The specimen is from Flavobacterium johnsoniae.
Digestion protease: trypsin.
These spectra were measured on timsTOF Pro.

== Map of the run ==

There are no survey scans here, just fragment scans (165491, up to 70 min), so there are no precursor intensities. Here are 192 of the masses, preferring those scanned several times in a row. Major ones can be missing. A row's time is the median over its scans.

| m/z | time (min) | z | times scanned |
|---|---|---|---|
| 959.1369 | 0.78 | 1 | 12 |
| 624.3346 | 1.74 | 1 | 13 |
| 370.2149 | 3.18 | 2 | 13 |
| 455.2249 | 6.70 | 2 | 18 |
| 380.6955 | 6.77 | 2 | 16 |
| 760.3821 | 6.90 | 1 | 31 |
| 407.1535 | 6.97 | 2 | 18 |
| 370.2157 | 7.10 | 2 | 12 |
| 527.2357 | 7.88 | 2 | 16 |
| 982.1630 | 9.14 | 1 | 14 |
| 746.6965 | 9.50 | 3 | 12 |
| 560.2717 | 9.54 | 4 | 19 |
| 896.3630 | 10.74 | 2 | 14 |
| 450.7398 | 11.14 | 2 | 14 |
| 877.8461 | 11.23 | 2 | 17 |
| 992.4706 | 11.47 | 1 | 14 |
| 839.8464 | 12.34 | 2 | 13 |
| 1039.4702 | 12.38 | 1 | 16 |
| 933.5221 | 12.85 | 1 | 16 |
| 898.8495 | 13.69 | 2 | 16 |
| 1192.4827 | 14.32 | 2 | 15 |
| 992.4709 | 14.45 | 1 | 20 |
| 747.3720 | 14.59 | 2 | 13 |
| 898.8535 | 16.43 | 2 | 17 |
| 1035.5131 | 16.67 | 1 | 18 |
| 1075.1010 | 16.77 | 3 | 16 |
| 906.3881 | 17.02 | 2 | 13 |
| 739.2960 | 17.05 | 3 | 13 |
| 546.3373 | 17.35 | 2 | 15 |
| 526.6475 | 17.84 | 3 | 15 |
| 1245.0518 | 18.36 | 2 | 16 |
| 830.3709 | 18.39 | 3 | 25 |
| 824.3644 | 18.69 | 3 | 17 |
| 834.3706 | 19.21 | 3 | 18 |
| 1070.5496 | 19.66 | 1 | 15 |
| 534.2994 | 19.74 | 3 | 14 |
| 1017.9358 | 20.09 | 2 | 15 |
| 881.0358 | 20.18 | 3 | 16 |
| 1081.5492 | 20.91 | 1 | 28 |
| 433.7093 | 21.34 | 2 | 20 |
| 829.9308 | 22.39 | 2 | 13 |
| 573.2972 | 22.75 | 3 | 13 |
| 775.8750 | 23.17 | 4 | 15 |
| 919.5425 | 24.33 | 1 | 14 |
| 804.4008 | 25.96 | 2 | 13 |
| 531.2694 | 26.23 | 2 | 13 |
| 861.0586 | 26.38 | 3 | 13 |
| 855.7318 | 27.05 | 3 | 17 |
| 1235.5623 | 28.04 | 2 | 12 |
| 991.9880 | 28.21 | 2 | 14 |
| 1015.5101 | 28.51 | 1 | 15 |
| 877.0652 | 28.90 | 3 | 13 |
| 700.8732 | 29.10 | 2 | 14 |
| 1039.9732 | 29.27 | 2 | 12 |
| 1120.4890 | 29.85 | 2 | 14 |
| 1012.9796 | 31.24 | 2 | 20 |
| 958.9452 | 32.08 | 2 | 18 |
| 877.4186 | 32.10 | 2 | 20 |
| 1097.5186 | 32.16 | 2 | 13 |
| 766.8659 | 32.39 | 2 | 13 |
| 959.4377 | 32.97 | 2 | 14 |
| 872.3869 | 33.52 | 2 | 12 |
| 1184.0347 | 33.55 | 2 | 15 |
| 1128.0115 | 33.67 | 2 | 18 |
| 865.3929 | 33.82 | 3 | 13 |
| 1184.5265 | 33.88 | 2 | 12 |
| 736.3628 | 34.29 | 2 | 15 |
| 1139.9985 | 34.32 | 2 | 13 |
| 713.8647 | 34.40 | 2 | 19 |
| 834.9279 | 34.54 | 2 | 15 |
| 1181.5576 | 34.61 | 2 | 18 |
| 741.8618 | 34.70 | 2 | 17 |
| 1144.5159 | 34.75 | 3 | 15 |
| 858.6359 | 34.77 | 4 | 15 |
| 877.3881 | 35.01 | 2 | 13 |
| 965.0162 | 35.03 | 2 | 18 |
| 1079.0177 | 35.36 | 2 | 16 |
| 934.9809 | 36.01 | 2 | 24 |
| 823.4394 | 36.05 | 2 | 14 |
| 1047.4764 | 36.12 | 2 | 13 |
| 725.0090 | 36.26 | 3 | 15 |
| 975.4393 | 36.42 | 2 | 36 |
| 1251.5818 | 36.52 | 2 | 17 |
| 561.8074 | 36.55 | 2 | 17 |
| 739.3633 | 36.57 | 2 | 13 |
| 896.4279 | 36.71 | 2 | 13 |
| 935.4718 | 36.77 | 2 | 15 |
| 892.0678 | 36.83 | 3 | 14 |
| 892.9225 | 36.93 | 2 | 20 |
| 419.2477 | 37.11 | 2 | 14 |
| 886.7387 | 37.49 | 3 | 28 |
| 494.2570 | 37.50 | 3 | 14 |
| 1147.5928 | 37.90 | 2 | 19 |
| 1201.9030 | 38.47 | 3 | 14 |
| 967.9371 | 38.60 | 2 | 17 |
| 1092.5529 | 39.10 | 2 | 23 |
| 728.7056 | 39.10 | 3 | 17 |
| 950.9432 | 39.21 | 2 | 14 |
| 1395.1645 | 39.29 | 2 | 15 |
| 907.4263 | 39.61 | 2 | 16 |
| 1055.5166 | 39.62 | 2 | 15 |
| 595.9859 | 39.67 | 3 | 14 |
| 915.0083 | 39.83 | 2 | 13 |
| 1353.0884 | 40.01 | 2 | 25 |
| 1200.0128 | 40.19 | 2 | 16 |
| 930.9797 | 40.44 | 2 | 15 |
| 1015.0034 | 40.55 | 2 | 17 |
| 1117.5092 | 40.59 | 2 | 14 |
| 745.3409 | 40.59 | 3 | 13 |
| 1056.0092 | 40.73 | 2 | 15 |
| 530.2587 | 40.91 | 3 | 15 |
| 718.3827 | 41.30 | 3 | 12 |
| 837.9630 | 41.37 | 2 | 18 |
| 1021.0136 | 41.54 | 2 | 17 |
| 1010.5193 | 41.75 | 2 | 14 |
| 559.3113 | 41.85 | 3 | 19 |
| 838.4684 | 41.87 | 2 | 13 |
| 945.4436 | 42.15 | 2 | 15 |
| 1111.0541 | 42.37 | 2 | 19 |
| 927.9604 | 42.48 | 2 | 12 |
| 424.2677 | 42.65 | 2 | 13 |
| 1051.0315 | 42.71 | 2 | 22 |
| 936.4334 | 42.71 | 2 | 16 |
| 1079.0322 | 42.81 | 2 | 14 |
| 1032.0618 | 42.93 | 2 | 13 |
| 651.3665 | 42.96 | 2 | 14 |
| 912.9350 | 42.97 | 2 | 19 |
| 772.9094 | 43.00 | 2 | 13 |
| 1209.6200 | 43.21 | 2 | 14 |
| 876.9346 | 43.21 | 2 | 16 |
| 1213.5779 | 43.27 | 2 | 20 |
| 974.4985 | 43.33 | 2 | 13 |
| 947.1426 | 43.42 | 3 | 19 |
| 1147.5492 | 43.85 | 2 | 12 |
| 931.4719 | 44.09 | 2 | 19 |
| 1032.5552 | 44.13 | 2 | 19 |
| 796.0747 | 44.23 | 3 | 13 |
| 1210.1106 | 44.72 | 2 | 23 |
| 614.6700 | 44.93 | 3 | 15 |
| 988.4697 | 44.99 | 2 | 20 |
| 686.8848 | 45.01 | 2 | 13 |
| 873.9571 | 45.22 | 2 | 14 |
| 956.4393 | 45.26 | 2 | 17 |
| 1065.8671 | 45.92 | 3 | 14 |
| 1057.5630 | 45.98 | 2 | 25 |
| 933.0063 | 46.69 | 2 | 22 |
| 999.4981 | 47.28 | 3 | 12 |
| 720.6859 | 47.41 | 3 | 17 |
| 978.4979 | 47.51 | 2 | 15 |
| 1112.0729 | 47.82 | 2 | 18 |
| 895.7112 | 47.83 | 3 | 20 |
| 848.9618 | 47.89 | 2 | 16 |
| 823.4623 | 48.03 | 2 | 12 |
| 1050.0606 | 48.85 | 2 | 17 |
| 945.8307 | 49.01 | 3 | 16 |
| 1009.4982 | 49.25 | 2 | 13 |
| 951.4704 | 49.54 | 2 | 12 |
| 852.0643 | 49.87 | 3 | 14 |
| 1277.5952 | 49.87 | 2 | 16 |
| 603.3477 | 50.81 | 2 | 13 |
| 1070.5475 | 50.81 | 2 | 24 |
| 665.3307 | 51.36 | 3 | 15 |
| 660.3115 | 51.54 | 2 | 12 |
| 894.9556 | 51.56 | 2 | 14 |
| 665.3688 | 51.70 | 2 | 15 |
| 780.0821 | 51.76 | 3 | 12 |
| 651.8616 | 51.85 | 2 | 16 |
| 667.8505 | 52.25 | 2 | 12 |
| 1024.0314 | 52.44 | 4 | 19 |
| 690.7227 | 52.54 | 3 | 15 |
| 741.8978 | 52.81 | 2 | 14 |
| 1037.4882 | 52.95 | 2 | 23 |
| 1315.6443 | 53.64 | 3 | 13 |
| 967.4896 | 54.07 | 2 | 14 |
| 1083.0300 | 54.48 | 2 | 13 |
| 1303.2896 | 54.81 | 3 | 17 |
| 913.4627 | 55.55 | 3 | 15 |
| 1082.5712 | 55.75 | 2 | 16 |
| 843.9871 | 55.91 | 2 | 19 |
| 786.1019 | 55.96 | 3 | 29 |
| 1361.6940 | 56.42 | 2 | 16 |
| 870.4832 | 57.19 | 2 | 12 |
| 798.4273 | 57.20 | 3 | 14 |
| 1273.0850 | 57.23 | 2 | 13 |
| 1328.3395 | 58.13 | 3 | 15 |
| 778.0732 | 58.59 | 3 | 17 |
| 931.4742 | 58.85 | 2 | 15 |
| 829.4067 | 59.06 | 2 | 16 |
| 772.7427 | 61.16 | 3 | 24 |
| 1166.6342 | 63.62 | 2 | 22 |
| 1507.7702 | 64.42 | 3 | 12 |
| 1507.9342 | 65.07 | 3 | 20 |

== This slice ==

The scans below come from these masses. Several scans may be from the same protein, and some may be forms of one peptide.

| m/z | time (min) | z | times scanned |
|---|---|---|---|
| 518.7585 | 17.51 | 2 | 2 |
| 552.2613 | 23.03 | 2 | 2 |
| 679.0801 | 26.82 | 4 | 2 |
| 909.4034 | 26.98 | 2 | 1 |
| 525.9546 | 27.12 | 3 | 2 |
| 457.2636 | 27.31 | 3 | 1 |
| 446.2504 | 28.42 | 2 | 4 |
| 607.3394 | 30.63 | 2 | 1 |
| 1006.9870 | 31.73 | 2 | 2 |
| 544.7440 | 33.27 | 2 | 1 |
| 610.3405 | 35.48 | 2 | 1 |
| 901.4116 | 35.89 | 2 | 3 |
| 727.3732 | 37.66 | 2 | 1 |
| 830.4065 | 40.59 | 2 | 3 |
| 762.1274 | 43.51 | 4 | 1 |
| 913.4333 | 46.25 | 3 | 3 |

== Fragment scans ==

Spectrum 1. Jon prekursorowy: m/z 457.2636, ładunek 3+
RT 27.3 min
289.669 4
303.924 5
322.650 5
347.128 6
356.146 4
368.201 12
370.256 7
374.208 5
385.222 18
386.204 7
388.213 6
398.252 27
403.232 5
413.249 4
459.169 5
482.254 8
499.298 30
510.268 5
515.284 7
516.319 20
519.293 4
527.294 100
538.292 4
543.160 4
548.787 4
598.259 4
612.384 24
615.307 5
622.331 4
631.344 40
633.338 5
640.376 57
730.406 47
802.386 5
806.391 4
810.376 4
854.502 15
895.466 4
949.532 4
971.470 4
Rank 1: RLQEIVDLQQK
Confidence: 99%
Competing matches: -
From: tRNA-2-methylthio-N(6)-dimethylallyladenosine synthase (miaB, A5FIU2)
Peak labels: 370.256 (a3+), 385.222 (y3-H2O+), 386.204 (y3-NH3+), 398.252 (b3+), 403.232 (y3+), 413.249 (y7-H2O++), 499.298 (a4+), 510.268 (b4-NH3+), 516.319 (y4+), 527.294 (b4+), 612.384 (a5+), 631.344 (y5+), 640.376 (b5+), 730.406 (y6+)

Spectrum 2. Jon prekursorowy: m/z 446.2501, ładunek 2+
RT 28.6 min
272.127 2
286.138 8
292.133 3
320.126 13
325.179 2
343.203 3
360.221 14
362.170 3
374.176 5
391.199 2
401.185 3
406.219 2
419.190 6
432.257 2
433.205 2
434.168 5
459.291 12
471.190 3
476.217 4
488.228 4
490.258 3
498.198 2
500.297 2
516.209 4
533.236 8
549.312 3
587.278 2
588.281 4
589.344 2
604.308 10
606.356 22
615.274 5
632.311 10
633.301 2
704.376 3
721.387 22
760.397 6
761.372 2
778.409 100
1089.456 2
Rank 1: IGDFVNVK
Confidence: 99%
Competing matches: -
From: tRNA-2-methylthio-N(6)-dimethylallyladenosine synthase (miaB, A5FIU2)
Peak labels: 286.138 (b3+), 360.221 (y3+), 362.170 (int(DFV)), 419.190 (int(GDFV)), 433.205 (b4+), 459.291 (y4+), 606.356 (y5+), 721.387 (y6+), 760.397 (y7-H2O+), 761.372 (y7-NH3+), 778.409 (y7+)

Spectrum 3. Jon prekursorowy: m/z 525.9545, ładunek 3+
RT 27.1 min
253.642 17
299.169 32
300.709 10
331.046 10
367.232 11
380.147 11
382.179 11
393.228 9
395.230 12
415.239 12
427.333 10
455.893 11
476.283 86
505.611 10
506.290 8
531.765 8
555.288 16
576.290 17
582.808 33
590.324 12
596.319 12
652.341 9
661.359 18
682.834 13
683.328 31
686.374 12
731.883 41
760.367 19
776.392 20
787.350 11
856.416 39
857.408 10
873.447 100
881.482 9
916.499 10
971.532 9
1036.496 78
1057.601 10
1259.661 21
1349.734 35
Rank 1: LNAIKYPDANSTLR
Confidence: 99%
Competing matches: -
From: Dipeptidyl-peptidase (Fjoh_0416, A5FMW8)
Peak labels: 299.169 (b3+), 395.230 (b4-NH3+), 476.283 (y4+), 582.808 (y10++), 590.324 (y5+), 661.359 (y6+), 686.374 (b6-NH3+), 731.883 (y13++), 776.392 (y7+), 856.416 (y8-NH3+), 873.447 (y8+), 1036.496 (y9+), 1259.661 (y11-H2O+)

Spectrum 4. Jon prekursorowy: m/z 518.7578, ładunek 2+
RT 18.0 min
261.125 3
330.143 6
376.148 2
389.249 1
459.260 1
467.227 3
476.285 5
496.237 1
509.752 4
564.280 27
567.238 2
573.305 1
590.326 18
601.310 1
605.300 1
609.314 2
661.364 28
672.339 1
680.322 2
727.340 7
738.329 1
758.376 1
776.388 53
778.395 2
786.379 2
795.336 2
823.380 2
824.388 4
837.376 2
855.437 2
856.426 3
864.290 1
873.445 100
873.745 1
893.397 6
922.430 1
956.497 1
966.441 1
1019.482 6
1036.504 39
Relative to scan 3, this peptide measures about 539.34 Da lighter. The peaks in common include that scan's y4+, y5+, y6+, y7+ and y8+.
Rank 1: YPDANSTLR
Confidence: 99%
Competing matches: -
From: Dipeptidyl-peptidase (Fjoh_0416, A5FMW8)
Peak labels: 261.125 (b2+), 376.148 (b3+), 389.249 (y3+), 459.260 (y4-NH3+), 476.285 (y4+), 509.752 (precursor-H2O++), 573.305 (y5-NH3+), 590.326 (y5+), 661.364 (y6+), 758.376 (y7-H2O+), 776.388 (y7+), 855.437 (y8-H2O+), 856.426 (y8-NH3+), 873.445 (y8+), 1036.504 (precursor+)

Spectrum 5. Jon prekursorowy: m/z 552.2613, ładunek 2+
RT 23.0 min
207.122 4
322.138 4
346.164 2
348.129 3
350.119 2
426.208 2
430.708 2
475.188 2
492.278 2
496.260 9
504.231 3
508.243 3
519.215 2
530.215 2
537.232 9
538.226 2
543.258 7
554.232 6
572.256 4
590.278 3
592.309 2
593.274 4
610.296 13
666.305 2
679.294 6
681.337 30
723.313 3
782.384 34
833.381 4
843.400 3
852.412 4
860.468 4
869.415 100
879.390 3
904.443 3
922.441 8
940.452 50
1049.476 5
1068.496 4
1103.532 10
Rank 1: YASTANYWK
Confidence: 99%
Competing matches: -
From: Dipeptidyl-peptidase (Fjoh_0416, A5FMW8)
Peak labels: 322.138 (b3+), 426.208 (y7-H2O++), 496.260 (y3+), 543.258 (precursor-H2O++), 593.274 (y4-NH3+), 610.296 (y4+), 681.337 (y5+), 782.384 (y6+), 869.415 (y7+), 922.441 (y8-H2O+), 940.452 (y8+)

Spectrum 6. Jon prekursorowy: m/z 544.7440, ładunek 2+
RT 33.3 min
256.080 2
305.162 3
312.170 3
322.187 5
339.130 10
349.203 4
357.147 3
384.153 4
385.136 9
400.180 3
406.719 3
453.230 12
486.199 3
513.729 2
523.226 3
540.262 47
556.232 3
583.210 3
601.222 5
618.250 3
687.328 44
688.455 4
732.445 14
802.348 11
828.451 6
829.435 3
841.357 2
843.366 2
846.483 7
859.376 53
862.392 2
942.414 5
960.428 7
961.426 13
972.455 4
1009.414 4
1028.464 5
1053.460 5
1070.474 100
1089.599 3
Rank 1: QTGDFSMFR
Confidence: 99%
Competing matches: -
From: Dipeptidyl-peptidase (Fjoh_0416, A5FMW8)
Peak labels: 305.162 (y2-NH3+), 322.187 (y2+), 384.153 (b4-H2O+), 385.136 (b4-NH3+), 453.230 (y3+), 523.226 (y4-NH3+), 540.262 (y4+), 618.250 (b6-H2O+), 687.328 (y5+), 802.348 (y6+), 841.357 (y7-H2O+), 859.376 (y7+), 942.414 (y8-H2O+), 960.428 (y8+)

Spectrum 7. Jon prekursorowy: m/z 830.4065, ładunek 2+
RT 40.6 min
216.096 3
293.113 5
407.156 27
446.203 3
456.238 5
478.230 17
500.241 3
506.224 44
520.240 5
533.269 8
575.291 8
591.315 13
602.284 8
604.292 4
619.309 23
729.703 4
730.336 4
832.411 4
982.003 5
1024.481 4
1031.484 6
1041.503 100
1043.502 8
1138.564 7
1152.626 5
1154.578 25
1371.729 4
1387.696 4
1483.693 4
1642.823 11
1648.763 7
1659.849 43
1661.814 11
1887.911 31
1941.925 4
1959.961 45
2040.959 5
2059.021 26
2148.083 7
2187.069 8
Rank 1: YENVIPTINDYYR
Confidence: 90%
Competing matches: -
From: Dipeptidyl-peptidase (Fjoh_0416, A5FMW8)
Peak labels: 293.113 (b2+), 407.156 (b3+), 478.230 (a4+), 506.224 (b4+), 591.315 (a5+), 602.284 (b5-NH3+), 619.309 (b5+), 1024.481 (y8-NH3+), 1041.503 (y8+), 1154.578 (y9+)

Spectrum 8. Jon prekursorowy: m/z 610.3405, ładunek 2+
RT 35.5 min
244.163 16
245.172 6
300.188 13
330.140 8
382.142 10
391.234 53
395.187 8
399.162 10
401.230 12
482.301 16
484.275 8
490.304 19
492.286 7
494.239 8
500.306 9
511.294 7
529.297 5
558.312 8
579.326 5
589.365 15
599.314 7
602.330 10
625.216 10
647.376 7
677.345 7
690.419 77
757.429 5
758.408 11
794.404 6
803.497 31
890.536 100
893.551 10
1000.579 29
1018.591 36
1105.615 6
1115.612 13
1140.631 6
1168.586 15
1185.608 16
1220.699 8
Rank 1: NSQSITVVFPK
Confidence: 99%
Competing matches: -
From: tRNA-2-methylthio-N(6)-dimethylallyladenosine synthase (miaB, A5FIU2)
Peak labels: 244.163 (y2+), 330.140 (b3+), 391.234 (y3+), 399.162 (b4-H2O+), 490.304 (y4+), 589.365 (y5+), 690.419 (y6+), 803.497 (y7+), 890.536 (y8+), 1000.579 (y9-H2O+), 1018.591 (y9+), 1105.615 (y10+)

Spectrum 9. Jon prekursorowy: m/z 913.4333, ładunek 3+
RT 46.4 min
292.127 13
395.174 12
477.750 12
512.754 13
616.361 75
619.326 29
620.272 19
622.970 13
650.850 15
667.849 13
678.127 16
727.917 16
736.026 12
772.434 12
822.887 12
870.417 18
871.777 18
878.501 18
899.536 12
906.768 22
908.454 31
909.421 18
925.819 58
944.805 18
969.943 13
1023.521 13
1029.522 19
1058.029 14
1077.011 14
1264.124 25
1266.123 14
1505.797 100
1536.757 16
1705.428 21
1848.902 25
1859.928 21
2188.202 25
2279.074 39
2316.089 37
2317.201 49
Rank 1: AGYMPVNFLTDNDITGGNSGSPVLNGK
Confidence: 60%
Competing matches: something unlisted - 40%
From: Dipeptidyl-peptidase (Fjoh_0416, A5FMW8), if the peptide is right
Peak labels: 292.127 (b3+), 477.750 (y10-H2O++), 650.850 (y14++), 822.887 (y17++), 1029.522 (y11+)

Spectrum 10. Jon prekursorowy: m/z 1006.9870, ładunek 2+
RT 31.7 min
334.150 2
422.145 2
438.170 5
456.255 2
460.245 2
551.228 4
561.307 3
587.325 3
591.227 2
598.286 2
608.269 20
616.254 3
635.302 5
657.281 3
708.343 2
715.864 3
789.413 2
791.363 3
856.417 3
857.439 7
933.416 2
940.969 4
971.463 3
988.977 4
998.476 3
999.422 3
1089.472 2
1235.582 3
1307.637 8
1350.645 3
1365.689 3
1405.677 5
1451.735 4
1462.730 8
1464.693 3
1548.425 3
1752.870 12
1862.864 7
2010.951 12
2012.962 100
Rank 1: ITSC[Carbamidomethyl]TSGTLKGEAVGLSSMN
Confidence: 90%
Competing matches: -
From: tRNA-2-methylthio-N(6)-dimethylallyladenosine synthase (miaB, A5FIU2)
Peak labels: 438.170 (y4+), 608.269 (y6+), 856.417 (y17++), 940.969 (b19++), 998.476 (precursor-NH3++), 1235.582 (b12+), 1405.677 (b14+), 1462.730 (b15+), 1862.864 (b19-H2O+)

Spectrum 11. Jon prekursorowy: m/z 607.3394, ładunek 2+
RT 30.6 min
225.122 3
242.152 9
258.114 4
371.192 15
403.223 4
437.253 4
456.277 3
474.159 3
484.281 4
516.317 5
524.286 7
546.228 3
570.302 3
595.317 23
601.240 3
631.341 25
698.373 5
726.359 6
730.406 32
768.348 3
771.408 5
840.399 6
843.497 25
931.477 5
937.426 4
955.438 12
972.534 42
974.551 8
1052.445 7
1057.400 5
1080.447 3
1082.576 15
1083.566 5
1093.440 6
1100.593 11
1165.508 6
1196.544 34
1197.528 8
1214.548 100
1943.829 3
Relative to scan 1, this peptide measures about 156.10 Da lighter. Recurring here: that scan's y3+, y4+, y5+ and y6+. Moved by the same mass: scan 1's b3+ to 242.152 (b2+ here), b4+ to 371.192 (b3+ here), b5+ to 484.281 (b4+ here).
Rank 1: LQEIVDLQQK
Confidence: 99%
Competing matches: -
From: tRNA-2-methylthio-N(6)-dimethylallyladenosine synthase (miaB, A5FIU2)
Peak labels: 225.122 (b2-NH3+), 242.152 (b2+), 371.192 (b3+), 403.223 (y3+), 484.281 (b4+), 516.317 (y4+), 631.341 (y5+), 698.373 (b6+), 730.406 (y6+), 843.497 (y7+), 972.534 (y8+), 1082.576 (y9-H2O+), 1083.566 (y9-NH3+), 1100.593 (y9+)

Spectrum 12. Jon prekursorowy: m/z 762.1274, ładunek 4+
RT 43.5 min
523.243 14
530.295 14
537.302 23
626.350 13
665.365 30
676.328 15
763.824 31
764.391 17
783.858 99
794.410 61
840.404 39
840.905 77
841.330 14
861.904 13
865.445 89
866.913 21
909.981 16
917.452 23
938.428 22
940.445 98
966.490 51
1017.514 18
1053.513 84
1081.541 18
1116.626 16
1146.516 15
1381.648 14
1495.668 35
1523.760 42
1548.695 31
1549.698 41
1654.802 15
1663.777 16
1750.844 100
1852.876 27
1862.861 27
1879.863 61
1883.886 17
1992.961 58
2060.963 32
Rank 1: EGLVLTNHHC[Carbamidomethyl]GYNAIAELSTAEQNYLK
Confidence: 90%
Competing matches: -
From: Dipeptidyl-peptidase (Fjoh_0416, A5FMW8)
Peak labels: 537.302 (y4+), 665.365 (y5+), 783.858 (b14++), 794.410 (y6+), 840.404 (b15++), 840.905 (b15++ 13C), 865.445 (y7+), 866.913 (b16-H2O++), 940.445 (b17++), 966.490 (y8+), 1053.513 (y9+), 1381.648 (b12+), 1495.668 (b13+), 1548.695 (b14-H2O+), 1549.698 (b14-NH3+), 1750.844 (b16+), 1862.861 (b17-NH3+), 1879.863 (b17+), 1992.961 (b18+)

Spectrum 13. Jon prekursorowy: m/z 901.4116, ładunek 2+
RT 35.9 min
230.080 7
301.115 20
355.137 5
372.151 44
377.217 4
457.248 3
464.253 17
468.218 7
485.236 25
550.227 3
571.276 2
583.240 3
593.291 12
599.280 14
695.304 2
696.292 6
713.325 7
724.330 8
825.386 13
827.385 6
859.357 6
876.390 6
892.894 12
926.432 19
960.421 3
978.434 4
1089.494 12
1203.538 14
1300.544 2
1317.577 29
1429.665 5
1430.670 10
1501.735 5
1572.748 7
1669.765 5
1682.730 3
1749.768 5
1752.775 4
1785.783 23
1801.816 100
Rank 1: NDAAINNYTTMESMVK
Confidence: 99%
Competing matches: -
From: Dipeptidyl-peptidase (Fjoh_0416, A5FMW8)
Peak labels: 230.080 (b2+), 301.115 (b3+), 372.151 (b4+), 377.217 (y3+), 464.253 (y4+), 485.236 (b5+), 593.291 (y5+), 599.280 (b6+), 695.304 (b7-H2O+), 696.292 (b7-NH3+), 713.325 (b7+), 724.330 (y6+), 825.386 (y7+), 859.357 (b8-NH3+), 876.390 (b8+), 892.894 (precursor-NH3++), 926.432 (y8+), 960.421 (b9-NH3+), 1089.494 (y9+), 1203.538 (y10+), 1300.544 (y11-NH3+), 1317.577 (y11+), 1430.670 (y12+), 1572.748 (y14+), 1669.765 (y15-H2O+), 1801.816 (precursor+)

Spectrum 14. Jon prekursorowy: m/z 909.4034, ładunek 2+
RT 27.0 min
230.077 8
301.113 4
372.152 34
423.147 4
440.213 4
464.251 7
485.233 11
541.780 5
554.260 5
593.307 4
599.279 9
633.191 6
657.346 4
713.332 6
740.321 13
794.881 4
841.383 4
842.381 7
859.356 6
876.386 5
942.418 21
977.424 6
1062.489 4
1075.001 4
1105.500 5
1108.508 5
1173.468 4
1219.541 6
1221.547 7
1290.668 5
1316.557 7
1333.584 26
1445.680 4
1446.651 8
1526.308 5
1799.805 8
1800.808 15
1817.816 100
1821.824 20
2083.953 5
Against scan 13, this peptide measures about 15.98 Da heavier. Shared peaks include scan 13's b2+, b3+, b4+, b5+, b6+, b7+, b8+ and y4+. Moved by the same mass: scan 13's y6+ to 740.321, y7+ to 841.383, y8+ to 942.418, y9+ to 1105.500, y10+ to 1219.541.
Rank 1: NDAAINNYTTM[Oxidation]ESMVK
Confidence: 95%
Competing matches: -
From: Dipeptidyl-peptidase (Fjoh_0416, A5FMW8)
Peak labels: 230.077 (b2+), 301.113 (b3+), 372.152 (b4+), 464.251 (y4+), 485.233 (b5+), 593.307 (y5+), 599.279 (b6+), 713.332 (b7+), 740.321 (y6+), 794.881 (y14++), 841.383 (y7+), 859.356 (b8-NH3+), 876.386 (b8+), 942.418 (y8+), 977.424 (b9+), 1105.500 (y9+), 1219.541 (y10+), 1316.557 (y11-NH3+), 1333.584 (y11+), 1446.651 (y12+), 1817.816 (precursor+)

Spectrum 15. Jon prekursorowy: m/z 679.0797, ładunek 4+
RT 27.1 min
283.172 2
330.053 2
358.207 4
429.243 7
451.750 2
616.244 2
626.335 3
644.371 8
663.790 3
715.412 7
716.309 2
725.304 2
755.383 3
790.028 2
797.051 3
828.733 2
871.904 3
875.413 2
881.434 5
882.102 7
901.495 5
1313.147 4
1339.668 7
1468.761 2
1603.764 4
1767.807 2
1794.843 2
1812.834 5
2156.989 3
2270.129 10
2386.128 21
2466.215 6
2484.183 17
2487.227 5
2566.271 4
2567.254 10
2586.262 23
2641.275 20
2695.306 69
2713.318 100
Rank 1: AGTVDTKAEQEDKFYEWASKPANK
Confidence: 90%
Competing matches: -
From: Dipeptidyl-peptidase (Fjoh_0416, A5FMW8)
Peak labels: 358.207 (y7++), 429.243 (y4+), 644.371 (y6+), 715.412 (y7+), 828.733 (y21+++), 881.434 (y23+++), 901.495 (y8+), 1313.147 (y23-NH3++), 1468.761 (y12+), 1794.843 (b16-H2O+), 1812.834 (b16+), 2156.989 (b19+), 2270.129 (y19+), 2466.215 (y21-H2O+), 2484.183 (y21+), 2567.254 (b23+), 2713.318 (precursor+)

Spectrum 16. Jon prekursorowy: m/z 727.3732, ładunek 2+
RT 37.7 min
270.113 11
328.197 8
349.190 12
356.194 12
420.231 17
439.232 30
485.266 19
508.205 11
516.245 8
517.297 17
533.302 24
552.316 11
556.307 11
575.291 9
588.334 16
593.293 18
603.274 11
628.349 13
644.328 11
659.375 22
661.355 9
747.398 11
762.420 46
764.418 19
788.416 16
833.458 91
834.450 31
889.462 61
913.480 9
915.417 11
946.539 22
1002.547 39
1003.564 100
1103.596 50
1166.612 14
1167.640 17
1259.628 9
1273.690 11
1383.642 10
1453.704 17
Rank 1: ASEYGLATQIAAMK
Confidence: 99%
Competing matches: -
From: Dipeptidyl-peptidase (Fjoh_0416, A5FMW8)
Peak labels: 270.113 (b3-H2O+), 349.190 (y3+), 420.231 (y4+), 508.205 (b5+), 603.274 (b6-H2O+), 762.420 (y7+), 833.458 (y8+), 946.539 (y9+), 1003.564 (y10+), 1166.612 (y11+)

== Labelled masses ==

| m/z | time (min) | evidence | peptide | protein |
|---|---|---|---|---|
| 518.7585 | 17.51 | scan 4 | YPDANSTLR | Dipeptidyl-peptidase (A5FMW8) |
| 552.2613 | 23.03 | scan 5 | YASTANYWK | Dipeptidyl-peptidase (A5FMW8) |
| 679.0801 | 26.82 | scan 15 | AGTVDTKAEQEDKFYEWASKPANK | Dipeptidyl-peptidase (A5FMW8) |
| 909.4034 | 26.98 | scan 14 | NDAAINNYTTM[Oxidation]ESMVK | Dipeptidyl-peptidase (A5FMW8) |
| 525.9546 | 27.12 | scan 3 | LNAIKYPDANSTLR | Dipeptidyl-peptidase (A5FMW8) |
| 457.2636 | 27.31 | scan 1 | RLQEIVDLQQK | miaB |
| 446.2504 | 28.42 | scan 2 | IGDFVNVK | miaB |
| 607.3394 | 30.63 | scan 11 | LQEIVDLQQK | miaB |
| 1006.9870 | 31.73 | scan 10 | ITSC[Carbamidomethyl]TSGTLKGEAVGLSSMN | miaB |
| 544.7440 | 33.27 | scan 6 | QTGDFSMFR | Dipeptidyl-peptidase (A5FMW8) |
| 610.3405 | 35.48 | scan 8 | NSQSITVVFPK | miaB |
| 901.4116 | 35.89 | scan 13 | NDAAINNYTTMESMVK | Dipeptidyl-peptidase (A5FMW8) |
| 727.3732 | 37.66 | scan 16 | ASEYGLATQIAAMK | Dipeptidyl-peptidase (A5FMW8) |
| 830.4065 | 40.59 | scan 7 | YENVIPTINDYYR | Dipeptidyl-peptidase (A5FMW8) |
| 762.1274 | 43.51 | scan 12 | EGLVLTNHHC[Carbamidomethyl]GYNAIAELSTAEQNYLK | Dipeptidyl-peptidase (A5FMW8) |
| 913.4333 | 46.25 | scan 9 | AGYMPVNFLTDNDITGGNSGSPVLNGK (uncertain) | Dipeptidyl-peptidase (A5FMW8), if the peptide is right |

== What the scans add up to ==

- Scans 1, 2, 8, 10 and 11: 5 peptides of tRNA-2-methylthio-N(6)-dimethylallyladenosine synthase (miaB, A5FIU2). These scans cover residues 396-406, 439-449 and 454-481 of its 481 residues.
- Scans 3, 4, 5, 6, 7, 12, 13, 14, 15 and 16: 9 peptides of Dipeptidyl-peptidase (Fjoh_0416, A5FMW8). These scans cover residues 76-102, 217-225, 321-329, 341-364, 367-379, 460-473, 557-570 and 585-600 of its 714 residues. Scan 9 may belong here too.